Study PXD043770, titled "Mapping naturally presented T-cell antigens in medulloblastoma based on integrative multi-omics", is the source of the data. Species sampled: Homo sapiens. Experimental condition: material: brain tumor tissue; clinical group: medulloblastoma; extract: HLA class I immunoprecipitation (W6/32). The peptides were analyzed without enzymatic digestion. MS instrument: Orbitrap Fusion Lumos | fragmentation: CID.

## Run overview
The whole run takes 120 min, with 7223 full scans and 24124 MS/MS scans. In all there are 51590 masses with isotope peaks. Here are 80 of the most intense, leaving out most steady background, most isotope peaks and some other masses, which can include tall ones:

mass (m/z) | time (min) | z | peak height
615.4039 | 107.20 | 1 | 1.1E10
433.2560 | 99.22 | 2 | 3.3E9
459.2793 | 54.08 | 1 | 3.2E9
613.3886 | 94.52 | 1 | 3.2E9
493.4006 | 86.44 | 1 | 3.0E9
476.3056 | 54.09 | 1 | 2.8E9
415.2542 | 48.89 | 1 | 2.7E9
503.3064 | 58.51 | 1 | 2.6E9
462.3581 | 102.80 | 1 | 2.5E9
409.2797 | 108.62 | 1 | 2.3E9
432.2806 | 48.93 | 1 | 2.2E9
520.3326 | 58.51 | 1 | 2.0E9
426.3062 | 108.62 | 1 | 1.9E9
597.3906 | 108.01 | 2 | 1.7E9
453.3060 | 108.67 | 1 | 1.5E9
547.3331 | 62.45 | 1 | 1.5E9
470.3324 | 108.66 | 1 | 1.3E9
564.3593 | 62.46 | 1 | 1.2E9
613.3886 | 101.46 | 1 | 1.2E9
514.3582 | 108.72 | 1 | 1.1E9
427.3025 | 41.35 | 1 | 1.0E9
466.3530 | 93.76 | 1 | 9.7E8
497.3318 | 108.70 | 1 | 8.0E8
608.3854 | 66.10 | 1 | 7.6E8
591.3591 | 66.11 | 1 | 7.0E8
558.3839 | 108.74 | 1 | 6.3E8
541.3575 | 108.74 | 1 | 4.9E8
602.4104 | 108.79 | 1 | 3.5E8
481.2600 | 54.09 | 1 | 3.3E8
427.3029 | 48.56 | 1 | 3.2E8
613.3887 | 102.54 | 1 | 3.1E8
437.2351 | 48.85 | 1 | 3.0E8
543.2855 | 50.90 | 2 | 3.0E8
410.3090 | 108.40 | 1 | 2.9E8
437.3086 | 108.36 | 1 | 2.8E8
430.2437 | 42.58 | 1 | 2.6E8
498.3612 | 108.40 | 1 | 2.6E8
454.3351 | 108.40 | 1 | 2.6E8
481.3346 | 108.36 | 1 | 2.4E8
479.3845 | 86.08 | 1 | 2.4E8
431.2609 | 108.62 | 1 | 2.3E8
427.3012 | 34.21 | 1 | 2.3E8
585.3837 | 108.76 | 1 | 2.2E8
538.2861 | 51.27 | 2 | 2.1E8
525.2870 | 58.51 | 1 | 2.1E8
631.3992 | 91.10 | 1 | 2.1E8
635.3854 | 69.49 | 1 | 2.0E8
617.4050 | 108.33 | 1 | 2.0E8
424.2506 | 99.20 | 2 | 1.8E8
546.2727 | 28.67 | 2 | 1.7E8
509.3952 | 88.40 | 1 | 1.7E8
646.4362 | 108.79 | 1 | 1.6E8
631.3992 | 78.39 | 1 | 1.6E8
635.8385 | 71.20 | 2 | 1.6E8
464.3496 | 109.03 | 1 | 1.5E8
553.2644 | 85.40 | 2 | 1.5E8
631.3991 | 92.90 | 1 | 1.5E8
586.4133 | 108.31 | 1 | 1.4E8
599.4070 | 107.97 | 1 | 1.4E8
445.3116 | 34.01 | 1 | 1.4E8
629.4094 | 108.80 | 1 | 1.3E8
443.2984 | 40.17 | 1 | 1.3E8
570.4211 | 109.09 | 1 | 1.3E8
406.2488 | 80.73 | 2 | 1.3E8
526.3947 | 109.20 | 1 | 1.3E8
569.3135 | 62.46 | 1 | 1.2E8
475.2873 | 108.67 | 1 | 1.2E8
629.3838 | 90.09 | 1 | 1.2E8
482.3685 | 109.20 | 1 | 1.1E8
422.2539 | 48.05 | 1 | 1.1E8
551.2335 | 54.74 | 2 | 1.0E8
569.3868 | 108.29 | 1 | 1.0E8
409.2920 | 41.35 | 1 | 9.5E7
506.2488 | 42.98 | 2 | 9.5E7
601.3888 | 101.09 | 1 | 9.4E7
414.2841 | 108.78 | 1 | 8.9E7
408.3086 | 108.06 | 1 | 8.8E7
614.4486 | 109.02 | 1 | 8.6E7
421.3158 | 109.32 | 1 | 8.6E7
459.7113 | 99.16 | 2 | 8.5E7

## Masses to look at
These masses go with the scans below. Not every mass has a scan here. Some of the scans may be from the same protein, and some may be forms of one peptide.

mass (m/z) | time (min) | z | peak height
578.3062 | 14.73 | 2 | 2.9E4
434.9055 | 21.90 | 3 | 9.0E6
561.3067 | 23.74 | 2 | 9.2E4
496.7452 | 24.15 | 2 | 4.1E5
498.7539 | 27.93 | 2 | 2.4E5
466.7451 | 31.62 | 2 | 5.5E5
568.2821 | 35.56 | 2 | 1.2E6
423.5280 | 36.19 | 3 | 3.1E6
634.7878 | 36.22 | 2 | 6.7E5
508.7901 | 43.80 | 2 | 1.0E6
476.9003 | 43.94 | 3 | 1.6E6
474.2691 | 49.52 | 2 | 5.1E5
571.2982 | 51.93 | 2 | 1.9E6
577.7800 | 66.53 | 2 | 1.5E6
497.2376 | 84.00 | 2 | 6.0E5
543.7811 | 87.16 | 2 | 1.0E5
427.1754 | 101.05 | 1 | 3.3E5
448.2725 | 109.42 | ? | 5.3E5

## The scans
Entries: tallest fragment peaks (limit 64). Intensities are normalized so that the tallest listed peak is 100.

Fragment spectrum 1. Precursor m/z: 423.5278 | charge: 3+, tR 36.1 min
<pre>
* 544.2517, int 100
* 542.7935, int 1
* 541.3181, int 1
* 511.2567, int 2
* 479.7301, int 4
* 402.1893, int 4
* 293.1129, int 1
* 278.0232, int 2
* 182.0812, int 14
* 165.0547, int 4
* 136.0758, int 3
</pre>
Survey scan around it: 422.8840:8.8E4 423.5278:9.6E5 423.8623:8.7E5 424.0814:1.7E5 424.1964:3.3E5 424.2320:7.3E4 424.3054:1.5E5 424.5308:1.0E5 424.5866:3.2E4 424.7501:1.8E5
Possible identities:
1) RFYGRDYEY (90%)
From: Heterogeneous nuclear ribonucleoprotein U-like protein 2 (HNRNPUL2, Q1KMD3)
Fragment matches:
b8++: 544.2517
y1: 182.0812
b7++: 479.7301
imm Y: 136.0758
y2-H2O: 293.1129

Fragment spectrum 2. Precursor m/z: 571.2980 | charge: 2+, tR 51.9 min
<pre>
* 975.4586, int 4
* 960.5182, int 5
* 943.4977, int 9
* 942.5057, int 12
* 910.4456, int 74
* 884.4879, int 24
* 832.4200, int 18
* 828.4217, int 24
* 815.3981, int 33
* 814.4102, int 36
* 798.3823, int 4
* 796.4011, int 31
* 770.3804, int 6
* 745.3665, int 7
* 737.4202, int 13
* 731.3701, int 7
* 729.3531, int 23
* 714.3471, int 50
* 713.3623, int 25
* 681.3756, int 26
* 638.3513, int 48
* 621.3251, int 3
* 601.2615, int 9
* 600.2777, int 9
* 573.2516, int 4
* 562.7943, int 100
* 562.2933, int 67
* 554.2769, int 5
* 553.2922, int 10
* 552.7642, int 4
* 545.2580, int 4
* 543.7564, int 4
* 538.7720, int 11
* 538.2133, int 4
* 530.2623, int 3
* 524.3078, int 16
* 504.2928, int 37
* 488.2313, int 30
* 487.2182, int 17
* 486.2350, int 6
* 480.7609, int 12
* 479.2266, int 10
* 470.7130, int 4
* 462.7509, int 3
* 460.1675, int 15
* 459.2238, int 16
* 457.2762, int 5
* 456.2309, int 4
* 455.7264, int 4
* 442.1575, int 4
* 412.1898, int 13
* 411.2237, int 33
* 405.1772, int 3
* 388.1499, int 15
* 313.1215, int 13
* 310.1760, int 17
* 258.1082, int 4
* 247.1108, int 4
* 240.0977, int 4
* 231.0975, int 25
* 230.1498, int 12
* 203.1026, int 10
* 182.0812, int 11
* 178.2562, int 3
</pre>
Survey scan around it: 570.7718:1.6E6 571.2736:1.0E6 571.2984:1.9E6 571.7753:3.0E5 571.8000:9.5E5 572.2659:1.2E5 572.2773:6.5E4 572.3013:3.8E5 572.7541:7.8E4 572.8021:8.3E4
Possible identities:
1) QEFVNITKY (99%)
From: Microtubule-associated protein 1B (MAP1B, P46821)
Fragment matches:
parent-H2O++: 562.2933
b6-NH3: 714.3471
y5: 638.3513
b7-H2O: 814.4102
b7-NH3: 815.3981
y3: 411.2237
b6-H2O: 713.3623
y7: 884.4879
b7: 832.4200
y2: 310.1760
b4-NH3: 487.2182
y4: 524.3078
b3-NH3: 388.1499
y6: 737.4202
b8++: 480.7609
TK internal: 230.1498
b8-H2O: 942.5057
y1: 182.0812
b5-H2O: 600.2777
b5-NH3: 601.2615
b6: 731.3701
b4-H2O: 486.2350
NITK internal: 457.2762
b8: 960.5182
b2: 258.1082
b2-H2O: 240.0977
y5-NH3: 621.3251
b3: 405.1772
Likely co-fragmented peptide: TENDIRVM[Oxidation]F/2 at m/z 570.77, with b2 231.0975, y2 313.1215, y3 412.1898, b4 460.1675, b5 573.2516, y5 681.3756, b6 729.3531, y6 796.4011, b7 828.4217, y7 910.4456, b8 975.4586

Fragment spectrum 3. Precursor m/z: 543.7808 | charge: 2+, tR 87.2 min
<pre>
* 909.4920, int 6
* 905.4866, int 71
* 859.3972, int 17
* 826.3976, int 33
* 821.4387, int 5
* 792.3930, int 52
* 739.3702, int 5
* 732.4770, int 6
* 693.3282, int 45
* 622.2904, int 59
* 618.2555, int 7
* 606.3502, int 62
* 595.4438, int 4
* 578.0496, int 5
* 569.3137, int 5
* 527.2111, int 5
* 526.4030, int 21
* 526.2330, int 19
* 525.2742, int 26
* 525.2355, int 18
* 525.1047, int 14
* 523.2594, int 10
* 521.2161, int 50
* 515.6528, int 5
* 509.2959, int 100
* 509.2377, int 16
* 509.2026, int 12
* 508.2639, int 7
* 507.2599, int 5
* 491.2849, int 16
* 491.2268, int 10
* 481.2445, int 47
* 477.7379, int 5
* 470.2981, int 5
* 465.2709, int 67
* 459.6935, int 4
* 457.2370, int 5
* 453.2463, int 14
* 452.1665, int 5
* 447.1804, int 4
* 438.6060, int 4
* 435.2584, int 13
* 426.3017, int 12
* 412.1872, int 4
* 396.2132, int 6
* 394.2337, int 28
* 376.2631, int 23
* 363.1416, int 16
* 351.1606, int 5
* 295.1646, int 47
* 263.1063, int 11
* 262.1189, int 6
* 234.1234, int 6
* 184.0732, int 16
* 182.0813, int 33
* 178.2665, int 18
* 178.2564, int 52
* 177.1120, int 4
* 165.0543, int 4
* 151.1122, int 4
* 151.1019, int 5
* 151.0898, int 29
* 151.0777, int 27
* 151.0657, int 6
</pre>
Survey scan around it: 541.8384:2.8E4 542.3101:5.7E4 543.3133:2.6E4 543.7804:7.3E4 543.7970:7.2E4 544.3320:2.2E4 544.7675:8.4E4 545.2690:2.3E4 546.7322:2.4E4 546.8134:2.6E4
Possible identities:
1) FLSTM[Oxidation]PVLY (99%)
From: Transmembrane channel-like protein 1 (TMC1, Q8TDI8)
Fragment matches:
b8: 905.4866
b7: 792.3930
y2: 295.1646
b6: 693.3282
y1: 182.0813
y7: 826.3976
y3: 394.2337
y4: 491.2849
y6: 739.3702

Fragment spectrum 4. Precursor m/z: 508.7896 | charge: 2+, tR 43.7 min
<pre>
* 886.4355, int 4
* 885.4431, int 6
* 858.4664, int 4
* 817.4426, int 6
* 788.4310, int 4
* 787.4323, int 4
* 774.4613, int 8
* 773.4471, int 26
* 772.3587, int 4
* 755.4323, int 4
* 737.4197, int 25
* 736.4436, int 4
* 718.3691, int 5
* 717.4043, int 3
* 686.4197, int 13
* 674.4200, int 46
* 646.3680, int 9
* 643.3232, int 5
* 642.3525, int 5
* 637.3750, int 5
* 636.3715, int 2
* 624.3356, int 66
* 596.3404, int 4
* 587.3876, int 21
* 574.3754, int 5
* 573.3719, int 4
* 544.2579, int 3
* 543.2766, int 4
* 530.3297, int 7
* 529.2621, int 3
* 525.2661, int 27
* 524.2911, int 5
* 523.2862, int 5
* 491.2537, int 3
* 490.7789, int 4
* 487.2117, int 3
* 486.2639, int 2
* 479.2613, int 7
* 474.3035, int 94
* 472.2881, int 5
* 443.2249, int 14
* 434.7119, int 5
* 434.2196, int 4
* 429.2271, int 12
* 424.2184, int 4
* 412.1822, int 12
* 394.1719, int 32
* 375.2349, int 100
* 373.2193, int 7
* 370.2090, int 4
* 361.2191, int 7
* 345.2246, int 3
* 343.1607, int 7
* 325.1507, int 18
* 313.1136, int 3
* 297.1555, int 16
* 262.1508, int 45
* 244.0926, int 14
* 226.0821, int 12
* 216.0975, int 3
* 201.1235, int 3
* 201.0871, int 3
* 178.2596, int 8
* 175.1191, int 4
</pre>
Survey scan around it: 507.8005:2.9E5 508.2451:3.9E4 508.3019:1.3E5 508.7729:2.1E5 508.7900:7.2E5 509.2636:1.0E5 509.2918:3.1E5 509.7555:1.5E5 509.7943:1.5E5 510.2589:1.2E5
Possible identities:
1) ENVSLVISR (99%)
From: COP9 signalosome complex subunit 4 (COPS4, Q9BT78)
Fragment matches:
y3: 375.2349
y4: 474.3035
b6-H2O: 624.3356
y6: 674.4200
y2: 262.1508
b5-H2O: 525.2661
b7-H2O: 737.4197
y5: 587.3876
b3-H2O: 325.1507
b2: 244.0926
b4-H2O: 412.1822
b2-H2O: 226.0821
b3: 343.1607
b7: 755.4323
y1: 175.1191
b5: 543.2766
a2: 216.0975
SL internal: 201.1235

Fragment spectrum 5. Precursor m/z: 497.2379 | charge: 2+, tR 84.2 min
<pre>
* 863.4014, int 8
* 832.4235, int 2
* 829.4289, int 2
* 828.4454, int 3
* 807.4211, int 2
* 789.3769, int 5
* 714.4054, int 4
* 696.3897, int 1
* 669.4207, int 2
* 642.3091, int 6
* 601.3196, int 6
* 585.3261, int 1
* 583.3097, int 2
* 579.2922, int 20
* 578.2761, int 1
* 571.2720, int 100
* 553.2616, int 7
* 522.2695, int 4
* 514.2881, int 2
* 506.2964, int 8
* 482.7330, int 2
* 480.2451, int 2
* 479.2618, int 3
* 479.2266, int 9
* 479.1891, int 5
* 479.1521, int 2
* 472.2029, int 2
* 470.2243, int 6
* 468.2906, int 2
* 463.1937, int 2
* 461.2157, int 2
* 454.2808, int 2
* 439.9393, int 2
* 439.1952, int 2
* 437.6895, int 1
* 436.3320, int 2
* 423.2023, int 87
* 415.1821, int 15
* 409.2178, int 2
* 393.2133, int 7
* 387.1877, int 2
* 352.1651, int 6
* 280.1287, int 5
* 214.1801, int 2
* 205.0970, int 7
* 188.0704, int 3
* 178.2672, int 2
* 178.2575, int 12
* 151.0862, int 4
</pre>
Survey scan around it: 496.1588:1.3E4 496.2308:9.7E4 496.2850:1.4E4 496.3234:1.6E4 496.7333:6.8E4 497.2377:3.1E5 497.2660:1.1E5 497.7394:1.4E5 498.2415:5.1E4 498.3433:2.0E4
Possible identities:
1) GEDLGVAFW (99%)
From: Heterogeneous nuclear ribonucleoprotein U-like protein 2 (HNRNPUL2, Q1KMD3)
Fragment matches:
b6: 571.2720
y3: 423.2023
y5: 579.2922
b4: 415.1821
b6-H2O: 553.2616
y1: 205.0970
b7: 642.3091
y2: 352.1651
b8: 789.3769
y4: 522.2695
a4: 387.1877
b5: 472.2029
Likely co-fragmented peptide: SEALLSLNF/2 at m/z 497.27, with y2 280.1287, y3 393.2133, y4 480.2451, b5 514.2881, b6 601.3196, b7 714.4054, b8 828.4454

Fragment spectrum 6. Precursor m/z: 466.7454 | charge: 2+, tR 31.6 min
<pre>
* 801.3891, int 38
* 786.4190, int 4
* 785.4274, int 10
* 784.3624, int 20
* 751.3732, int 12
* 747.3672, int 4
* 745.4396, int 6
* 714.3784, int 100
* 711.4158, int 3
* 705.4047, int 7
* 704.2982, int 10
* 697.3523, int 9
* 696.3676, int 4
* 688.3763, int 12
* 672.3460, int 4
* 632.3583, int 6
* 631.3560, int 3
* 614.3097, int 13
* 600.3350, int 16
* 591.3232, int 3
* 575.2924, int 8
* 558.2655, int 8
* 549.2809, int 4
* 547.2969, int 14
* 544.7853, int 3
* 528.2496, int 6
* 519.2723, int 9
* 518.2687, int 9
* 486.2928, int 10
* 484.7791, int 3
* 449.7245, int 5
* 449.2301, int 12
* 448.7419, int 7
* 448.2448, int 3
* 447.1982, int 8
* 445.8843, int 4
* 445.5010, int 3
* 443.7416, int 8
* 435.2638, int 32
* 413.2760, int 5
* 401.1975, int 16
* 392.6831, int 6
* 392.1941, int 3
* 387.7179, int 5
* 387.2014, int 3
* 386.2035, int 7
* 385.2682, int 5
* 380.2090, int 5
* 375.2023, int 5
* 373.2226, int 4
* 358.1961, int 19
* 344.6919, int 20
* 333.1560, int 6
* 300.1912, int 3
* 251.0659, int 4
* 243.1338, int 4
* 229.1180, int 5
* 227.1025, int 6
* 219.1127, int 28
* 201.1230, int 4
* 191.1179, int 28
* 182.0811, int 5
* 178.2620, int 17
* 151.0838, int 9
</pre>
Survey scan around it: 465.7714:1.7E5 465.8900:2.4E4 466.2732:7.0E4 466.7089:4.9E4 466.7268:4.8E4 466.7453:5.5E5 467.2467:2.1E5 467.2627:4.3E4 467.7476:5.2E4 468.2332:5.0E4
Possible identities:
1) FANNKPEI (99%)
From: Dystrophin (DMD, P11532)
Fragment matches:
y6: 714.3784
b7: 801.3891
b2: 219.1127
a2: 191.1179
b7-NH3: 784.3624
y3: 358.1961
b7++: 401.1975
y5: 600.3350
a5: 547.2969
y4: 486.2928
y6-NH3: 697.3523
b5: 575.2924
b4: 447.1982
b5-NH3: 558.2655
b7-NH3++: 392.6831
PE internal: 227.1025
b3: 333.1560
y2-H2O: 243.1338
y6-H2O: 696.3676
b6: 672.3460
b7-H2O++: 392.1941

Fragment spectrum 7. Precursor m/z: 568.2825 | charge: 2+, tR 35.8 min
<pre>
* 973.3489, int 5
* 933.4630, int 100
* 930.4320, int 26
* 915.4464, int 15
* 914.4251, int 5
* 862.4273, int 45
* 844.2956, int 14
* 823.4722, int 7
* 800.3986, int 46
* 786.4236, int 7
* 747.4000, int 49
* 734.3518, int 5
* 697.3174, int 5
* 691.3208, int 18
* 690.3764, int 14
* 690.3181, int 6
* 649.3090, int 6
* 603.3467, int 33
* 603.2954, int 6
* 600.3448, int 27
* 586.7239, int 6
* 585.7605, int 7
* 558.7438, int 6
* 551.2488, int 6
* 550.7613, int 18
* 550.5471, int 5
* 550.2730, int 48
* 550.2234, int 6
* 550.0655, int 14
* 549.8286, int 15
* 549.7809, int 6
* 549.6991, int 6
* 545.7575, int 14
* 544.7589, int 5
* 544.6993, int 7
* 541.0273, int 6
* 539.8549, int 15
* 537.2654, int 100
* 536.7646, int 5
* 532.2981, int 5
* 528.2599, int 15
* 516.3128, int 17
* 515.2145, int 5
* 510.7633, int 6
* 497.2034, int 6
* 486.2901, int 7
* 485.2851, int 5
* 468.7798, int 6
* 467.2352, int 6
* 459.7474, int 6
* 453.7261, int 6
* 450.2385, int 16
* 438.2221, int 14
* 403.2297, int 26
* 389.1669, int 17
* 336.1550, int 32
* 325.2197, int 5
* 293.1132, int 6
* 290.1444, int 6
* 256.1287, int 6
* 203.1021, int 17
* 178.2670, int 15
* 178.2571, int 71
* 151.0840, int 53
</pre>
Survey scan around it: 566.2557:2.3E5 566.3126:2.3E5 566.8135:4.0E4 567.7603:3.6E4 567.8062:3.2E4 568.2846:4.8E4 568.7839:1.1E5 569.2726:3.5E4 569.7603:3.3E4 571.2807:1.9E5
Possible identities:
1) TTADGSSILDR (99%)
From: COP9 signalosome complex subunit 4 (COPS4, Q9BT78)
Fragment matches:
y9: 933.4630
y7: 747.4000
y8: 862.4273
y5: 603.3467
y3: 403.2297
y4: 516.3128
b2: 203.1021
b4: 389.1669
y9-H2O: 915.4464
y6: 690.3764
b3-H2O: 256.1287
y9++: 467.2352
y2: 290.1444
b6-H2O: 515.2145

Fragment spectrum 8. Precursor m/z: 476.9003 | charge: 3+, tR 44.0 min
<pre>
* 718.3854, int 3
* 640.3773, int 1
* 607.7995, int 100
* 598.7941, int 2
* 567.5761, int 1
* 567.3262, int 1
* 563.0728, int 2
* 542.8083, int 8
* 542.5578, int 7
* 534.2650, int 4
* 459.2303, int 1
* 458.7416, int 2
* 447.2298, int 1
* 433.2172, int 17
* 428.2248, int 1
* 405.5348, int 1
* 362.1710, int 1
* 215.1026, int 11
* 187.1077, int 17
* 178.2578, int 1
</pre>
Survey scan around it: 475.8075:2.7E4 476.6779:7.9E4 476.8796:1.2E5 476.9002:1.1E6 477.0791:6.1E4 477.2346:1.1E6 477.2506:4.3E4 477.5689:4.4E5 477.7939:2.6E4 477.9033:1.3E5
Possible identities:
1) DVFDPHGTLSGGAR (90%)
From: Structural maintenance of chromosomes protein 2 (SMC2, O95347)
Fragment matches:
y12++: 607.7995
a2: 187.1077
b2: 215.1026
y11++: 534.2650
y8: 718.3854
y12-H2O++: 598.7941
y9++: 428.2248
y12+++: 405.5348
y5: 447.2298
b3: 362.1710

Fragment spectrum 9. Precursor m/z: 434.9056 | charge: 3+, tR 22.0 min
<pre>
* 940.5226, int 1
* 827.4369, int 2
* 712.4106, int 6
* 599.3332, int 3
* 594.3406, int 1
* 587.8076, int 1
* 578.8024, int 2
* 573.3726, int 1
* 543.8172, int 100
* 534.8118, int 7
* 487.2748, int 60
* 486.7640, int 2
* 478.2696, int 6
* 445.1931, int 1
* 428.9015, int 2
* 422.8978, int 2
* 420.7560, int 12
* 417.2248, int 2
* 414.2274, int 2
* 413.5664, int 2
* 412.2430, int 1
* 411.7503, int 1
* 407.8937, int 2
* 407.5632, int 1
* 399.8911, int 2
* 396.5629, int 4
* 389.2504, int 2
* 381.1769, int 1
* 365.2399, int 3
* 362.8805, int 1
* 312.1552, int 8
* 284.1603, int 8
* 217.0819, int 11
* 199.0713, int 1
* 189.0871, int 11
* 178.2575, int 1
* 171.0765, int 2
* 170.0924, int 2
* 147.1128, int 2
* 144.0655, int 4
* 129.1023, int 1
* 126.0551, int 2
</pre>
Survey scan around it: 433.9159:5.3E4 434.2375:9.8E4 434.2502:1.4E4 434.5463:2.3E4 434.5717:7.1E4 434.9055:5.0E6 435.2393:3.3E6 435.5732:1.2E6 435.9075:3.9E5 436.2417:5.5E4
Possible identities:
1) DTIDERAINKK (99%)
From: Plastin-3 (PLS3, P13797) (or a close relative)
Fragment matches:
y9++: 543.8172
y8++: 487.2748
y7-H2O++: 420.7560
a2: 189.0871
b2: 217.0819
b3-H2O: 312.1552
y9-H2O++: 534.8118
y8-H2O++: 478.2696
y10+++: 396.5629
y6++: 365.2399
parent-H2O+++: 428.9015
y3: 389.2504
y1: 147.1128
b10++: 578.8024
b4: 445.1931
b2-H2O: 199.0713
y10++: 594.3406
y9+++: 362.8805
y1-H2O: 129.1023
y5: 573.3726

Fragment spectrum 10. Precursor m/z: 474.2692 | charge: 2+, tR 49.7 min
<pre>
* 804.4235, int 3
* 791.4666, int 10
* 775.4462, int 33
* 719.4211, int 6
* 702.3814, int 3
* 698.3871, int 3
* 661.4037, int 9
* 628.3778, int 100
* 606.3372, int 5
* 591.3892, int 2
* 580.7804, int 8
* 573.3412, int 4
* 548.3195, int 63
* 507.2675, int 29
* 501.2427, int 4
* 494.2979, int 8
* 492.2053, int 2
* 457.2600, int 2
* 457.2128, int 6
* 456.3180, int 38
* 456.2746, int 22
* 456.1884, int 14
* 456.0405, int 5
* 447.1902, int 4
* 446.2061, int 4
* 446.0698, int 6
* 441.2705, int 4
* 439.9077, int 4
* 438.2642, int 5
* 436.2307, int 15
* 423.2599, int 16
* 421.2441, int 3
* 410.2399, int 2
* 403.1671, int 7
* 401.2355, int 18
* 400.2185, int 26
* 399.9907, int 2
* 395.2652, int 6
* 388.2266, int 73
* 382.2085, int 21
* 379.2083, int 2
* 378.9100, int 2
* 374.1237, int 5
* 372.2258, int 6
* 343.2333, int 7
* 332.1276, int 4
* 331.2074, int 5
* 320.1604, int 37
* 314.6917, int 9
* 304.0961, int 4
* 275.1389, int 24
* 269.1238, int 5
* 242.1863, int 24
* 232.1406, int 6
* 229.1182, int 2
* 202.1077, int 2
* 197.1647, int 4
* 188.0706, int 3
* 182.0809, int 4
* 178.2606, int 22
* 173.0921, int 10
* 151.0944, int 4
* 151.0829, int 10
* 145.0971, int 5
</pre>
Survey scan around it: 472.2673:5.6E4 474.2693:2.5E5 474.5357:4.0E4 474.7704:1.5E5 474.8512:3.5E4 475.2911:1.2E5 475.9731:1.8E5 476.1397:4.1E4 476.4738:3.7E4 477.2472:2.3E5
Possible identities:
1) EVLVAGFGR (90%)
From: Small ribosomal subunit protein uS12 (RPS23, P62266)
Fragment matches:
y5: 507.2675
y8-NH3++: 401.2355
b4-H2O: 423.2599
y4: 436.2307
b5-H2O: 494.2979
y2: 232.1406
y7: 719.4211
y6: 606.3372
b4: 441.2705
b7-H2O: 698.3871
y3: 379.2083
b2: 229.1182

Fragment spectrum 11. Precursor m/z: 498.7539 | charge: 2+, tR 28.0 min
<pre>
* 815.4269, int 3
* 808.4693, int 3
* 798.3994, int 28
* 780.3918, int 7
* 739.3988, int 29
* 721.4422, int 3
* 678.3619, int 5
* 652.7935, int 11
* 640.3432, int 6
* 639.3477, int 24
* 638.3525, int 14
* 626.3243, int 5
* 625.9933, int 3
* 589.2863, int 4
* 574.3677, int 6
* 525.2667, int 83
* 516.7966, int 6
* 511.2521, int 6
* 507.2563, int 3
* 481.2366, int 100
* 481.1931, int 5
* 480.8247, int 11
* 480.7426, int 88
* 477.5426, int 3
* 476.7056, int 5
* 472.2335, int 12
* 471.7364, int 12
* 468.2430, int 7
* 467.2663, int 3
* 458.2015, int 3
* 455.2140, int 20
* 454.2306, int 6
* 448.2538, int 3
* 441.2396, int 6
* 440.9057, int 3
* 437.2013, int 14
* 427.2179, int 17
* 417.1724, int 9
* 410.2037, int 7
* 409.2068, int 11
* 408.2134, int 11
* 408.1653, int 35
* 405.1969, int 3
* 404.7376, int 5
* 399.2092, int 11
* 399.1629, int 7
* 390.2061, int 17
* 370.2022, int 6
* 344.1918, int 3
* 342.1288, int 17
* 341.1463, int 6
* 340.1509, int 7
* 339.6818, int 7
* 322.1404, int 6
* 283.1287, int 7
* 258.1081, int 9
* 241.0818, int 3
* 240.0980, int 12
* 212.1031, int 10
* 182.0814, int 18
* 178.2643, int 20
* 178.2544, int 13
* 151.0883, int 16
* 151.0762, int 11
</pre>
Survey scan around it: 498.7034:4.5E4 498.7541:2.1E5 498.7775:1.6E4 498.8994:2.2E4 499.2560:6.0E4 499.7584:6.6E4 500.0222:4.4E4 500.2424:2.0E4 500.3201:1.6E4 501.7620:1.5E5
Possible identities:
1) QETLGKGTY (99%)
From: NUAK family SNF1-like kinase 1 (NUAK1, O60285)
Fragment matches:
y5: 525.2667
y7: 739.3988
b8-NH3: 798.3994
b6-H2O: 639.3477
b4-NH3: 455.2140
y1: 182.0814
b3-NH3: 342.1288
y6: 638.3525
b2-H2O: 240.0980
b8-H2O++: 399.2092
b8++: 408.2134
b2: 258.1081
y3: 340.1509
y4: 468.2430
y2: 283.1287
b4-H2O: 454.2306
b5-H2O: 511.2521
y7++: 370.2022
y3-H2O: 322.1404
b3-H2O: 341.1463
y5-H2O: 507.2563
GKGT internal: 344.1918
b8: 815.4269
b2-NH3: 241.0818

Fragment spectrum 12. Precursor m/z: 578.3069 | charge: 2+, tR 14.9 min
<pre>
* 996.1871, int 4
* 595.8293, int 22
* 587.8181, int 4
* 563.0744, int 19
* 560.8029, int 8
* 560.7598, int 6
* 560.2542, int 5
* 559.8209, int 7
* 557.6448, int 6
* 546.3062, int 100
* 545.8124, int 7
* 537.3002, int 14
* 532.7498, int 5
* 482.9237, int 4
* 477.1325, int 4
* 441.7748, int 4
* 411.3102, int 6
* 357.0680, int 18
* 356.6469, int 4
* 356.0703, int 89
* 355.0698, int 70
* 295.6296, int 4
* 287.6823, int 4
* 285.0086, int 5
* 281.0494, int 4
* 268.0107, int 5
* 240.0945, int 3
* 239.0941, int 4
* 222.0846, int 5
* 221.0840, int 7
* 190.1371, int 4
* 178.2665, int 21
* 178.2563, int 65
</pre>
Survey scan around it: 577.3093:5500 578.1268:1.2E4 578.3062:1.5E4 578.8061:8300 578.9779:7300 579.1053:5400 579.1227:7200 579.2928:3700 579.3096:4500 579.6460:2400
Possible identities: no confident match

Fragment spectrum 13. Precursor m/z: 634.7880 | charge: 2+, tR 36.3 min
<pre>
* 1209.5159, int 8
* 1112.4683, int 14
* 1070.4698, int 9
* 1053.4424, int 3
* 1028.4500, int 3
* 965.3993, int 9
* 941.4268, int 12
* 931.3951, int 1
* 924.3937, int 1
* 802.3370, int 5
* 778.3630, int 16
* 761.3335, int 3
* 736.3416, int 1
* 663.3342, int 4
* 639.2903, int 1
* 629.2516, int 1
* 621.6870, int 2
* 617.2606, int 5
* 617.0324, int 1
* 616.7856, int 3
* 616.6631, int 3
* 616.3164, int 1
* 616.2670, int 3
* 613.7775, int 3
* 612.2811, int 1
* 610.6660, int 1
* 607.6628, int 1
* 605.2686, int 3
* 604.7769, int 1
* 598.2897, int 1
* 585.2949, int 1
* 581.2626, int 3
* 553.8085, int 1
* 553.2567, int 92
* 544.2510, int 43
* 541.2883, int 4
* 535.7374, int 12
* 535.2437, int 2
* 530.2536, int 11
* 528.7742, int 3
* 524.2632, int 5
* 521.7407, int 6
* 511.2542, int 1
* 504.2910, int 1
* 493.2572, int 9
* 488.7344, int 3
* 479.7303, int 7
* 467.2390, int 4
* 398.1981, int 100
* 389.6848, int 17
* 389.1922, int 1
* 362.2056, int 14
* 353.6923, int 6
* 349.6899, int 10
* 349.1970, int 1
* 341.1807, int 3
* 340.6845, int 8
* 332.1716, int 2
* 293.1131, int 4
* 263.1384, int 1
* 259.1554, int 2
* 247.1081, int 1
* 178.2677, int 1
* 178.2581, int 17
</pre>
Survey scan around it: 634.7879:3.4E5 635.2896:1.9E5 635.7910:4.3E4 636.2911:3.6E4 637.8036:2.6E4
Possible identities:
1) RFYGRDYEY (99%)
From: Heterogeneous nuclear ribonucleoprotein U-like protein 2 (HNRNPUL2, Q1KMD3)
Fragment matches:
b6++: 398.1981
b8++: 544.2510
b6-NH3++: 389.6848
b6-NH3: 778.3630
y8: 1112.4683
b8-NH3++: 535.7374
b7-NH3: 941.4268
y7: 965.3993
b8-NH3: 1070.4698
b5++: 340.6845
b7++: 479.7303
y6: 802.3370
b4: 524.2632
b5-NH3: 663.3342
b3: 467.2390
y2-H2O: 293.1131
b5-NH3++: 332.1716
b8-H2O++: 535.2437
b6-H2O++: 389.1922

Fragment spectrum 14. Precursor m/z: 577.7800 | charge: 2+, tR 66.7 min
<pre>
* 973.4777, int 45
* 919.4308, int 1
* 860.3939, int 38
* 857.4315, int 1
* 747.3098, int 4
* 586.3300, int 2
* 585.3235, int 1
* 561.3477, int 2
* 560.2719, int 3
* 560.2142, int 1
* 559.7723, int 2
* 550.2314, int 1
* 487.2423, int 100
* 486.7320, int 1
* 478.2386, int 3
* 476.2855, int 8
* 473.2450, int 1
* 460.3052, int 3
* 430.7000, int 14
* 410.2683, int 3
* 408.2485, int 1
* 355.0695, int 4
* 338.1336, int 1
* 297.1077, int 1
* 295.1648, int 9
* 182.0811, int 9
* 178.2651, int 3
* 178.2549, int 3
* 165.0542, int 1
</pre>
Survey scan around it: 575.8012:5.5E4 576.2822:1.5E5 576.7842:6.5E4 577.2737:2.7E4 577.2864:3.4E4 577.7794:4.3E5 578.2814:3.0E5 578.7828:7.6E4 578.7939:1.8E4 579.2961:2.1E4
Possible identities:
1) HFDSPYLLY (90%)
From: Putative ATP-dependent RNA helicase DHX57 (DHX57, Q6P158)
Fragment matches:
b8++: 487.2423
b8: 973.4777
b7: 860.3939
b7++: 430.7000
y2: 295.1648
y1: 182.0811
b6: 747.3098
b8-H2O++: 478.2386
y3: 408.2485

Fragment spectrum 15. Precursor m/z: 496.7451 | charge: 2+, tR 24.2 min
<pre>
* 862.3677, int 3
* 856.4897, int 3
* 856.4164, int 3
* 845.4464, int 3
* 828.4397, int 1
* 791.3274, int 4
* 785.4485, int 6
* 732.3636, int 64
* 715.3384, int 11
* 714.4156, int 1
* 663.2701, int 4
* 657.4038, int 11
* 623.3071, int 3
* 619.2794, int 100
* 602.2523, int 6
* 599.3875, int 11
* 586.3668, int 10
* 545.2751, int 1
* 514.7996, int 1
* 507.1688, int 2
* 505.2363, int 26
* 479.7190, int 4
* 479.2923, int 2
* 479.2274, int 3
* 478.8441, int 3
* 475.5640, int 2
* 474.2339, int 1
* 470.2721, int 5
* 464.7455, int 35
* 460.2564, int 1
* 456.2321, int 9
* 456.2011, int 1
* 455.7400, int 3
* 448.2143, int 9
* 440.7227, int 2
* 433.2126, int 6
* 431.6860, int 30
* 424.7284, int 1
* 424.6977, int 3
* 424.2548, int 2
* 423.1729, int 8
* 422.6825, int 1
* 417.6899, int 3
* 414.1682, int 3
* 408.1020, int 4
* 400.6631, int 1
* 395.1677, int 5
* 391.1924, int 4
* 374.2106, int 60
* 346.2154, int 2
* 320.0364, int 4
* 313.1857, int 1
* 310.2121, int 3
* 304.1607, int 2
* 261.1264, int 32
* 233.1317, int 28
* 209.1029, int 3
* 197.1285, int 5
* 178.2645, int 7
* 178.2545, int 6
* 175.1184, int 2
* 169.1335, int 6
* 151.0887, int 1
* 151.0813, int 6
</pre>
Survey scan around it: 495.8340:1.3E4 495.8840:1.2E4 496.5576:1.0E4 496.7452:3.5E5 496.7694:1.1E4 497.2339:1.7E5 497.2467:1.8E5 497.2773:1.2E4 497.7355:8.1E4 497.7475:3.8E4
Possible identities:
1) M[Oxidation]LINGGSER (99%)
From: Microtubule-associated protein 1B (MAP1B, P46821)
Fragment matches:
y6: 619.2794
y7: 732.3636
b3: 374.2106
parent-CH4SO++: 464.7455
b2: 261.1264
a2: 233.1317
y5: 505.2363
y7-NH3: 715.3384
y4: 448.2143
y6-NH3: 602.2523
b2-CH4SO: 197.1285
y3: 391.1924
b3-CH4SO: 310.2121
y8: 845.4464
b4-CH4SO: 424.2548
a3: 346.2154
y2: 304.1607
y1: 175.1184
b5: 545.2751
Likely co-fragmented peptide: HAADPIITR/2 at m/z 497.28, with b2 209.1029, b4 395.1677, y5 599.3875, y6 714.4156, y7 785.4485, y8 856.4897

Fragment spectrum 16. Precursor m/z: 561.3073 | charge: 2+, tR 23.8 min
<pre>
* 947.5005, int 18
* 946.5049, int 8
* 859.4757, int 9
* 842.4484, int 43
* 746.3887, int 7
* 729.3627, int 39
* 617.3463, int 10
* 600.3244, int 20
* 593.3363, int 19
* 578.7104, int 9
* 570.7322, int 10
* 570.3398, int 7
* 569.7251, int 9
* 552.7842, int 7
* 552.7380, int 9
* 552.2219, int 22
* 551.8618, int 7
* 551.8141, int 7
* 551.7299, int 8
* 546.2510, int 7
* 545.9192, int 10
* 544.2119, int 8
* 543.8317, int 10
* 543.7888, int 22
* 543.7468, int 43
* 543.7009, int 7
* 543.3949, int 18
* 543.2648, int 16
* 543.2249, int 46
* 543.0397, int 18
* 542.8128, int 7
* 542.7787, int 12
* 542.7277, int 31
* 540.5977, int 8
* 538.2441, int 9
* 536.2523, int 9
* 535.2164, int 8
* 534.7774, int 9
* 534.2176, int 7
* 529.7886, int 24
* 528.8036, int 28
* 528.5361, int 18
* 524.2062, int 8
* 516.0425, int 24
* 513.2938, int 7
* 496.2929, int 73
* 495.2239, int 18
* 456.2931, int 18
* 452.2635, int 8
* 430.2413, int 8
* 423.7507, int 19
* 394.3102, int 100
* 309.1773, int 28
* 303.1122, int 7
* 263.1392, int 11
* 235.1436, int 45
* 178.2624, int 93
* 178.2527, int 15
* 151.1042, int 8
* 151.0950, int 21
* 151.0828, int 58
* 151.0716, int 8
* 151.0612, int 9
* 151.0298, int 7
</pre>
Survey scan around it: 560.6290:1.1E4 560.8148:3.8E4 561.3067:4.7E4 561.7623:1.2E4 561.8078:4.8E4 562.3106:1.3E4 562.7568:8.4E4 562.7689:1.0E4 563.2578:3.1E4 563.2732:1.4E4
Possible identities:
1) YVIESARQR (99%)
From: Transcription factor SPT20 homolog (SUPT20H, Q8NEM7)
Fragment matches:
a2: 235.1436
y7-NH3: 842.4484
y6-NH3: 729.3627
y5++: 309.1773
y5-NH3: 600.3244
b8: 947.5005
b2: 263.1392
y5: 617.3463
y7: 859.4757
y7++: 430.2413
y4-NH3: 513.2938
y6: 746.3887

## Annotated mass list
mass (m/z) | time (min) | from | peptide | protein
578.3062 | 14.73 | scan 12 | not assigned | -
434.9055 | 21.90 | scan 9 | DTIDERAINKK | PLS3 (or a close relative)
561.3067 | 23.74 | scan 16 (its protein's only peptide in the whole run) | YVIESARQR | SUPT20H (rests on one peptide)
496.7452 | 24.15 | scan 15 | M[Oxidation]LINGGSER | MAP1B
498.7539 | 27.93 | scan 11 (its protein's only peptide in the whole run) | QETLGKGTY | NUAK1 (rests on one peptide)
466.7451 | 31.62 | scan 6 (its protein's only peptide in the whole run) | FANNKPEI | DMD (rests on one peptide)
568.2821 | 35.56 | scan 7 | TTADGSSILDR | COPS4
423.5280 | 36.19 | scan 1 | RFYGRDYEY | HNRNPUL2
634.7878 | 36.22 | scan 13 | RFYGRDYEY | HNRNPUL2
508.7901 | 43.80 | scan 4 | ENVSLVISR | COPS4
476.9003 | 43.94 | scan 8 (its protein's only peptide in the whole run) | DVFDPHGTLSGGAR | SMC2 (rests on one peptide)
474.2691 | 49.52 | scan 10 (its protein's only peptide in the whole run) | EVLVAGFGR | RPS23 (rests on one peptide)
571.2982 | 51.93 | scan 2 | QEFVNITKY | MAP1B
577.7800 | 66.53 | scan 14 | HFDSPYLLY | DHX57
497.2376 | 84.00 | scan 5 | GEDLGVAFW | HNRNPUL2
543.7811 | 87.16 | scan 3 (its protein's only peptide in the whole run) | FLSTM[Oxidation]PVLY | TMC1 (rests on one peptide)
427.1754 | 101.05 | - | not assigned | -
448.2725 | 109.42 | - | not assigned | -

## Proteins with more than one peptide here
- Scans 1, 5 and 13: 2 peptides of Heterogeneous nuclear ribonucleoprotein U-like protein 2 (HNRNPUL2, Q1KMD3). These scans cover residues 380-388 and 700-708 of its 747 residues.
- Scans 2 and 15: 2 peptides of Microtubule-associated protein 1B (MAP1B, P46821). These scans cover residues 282-290 and 1157-1165 of its 2468 residues.
- Scans 4 and 7: 2 peptides of COP9 signalosome complex subunit 4 (COPS4, Q9BT78). These scans cover residues 55-63 and 292-302 of its 406 residues.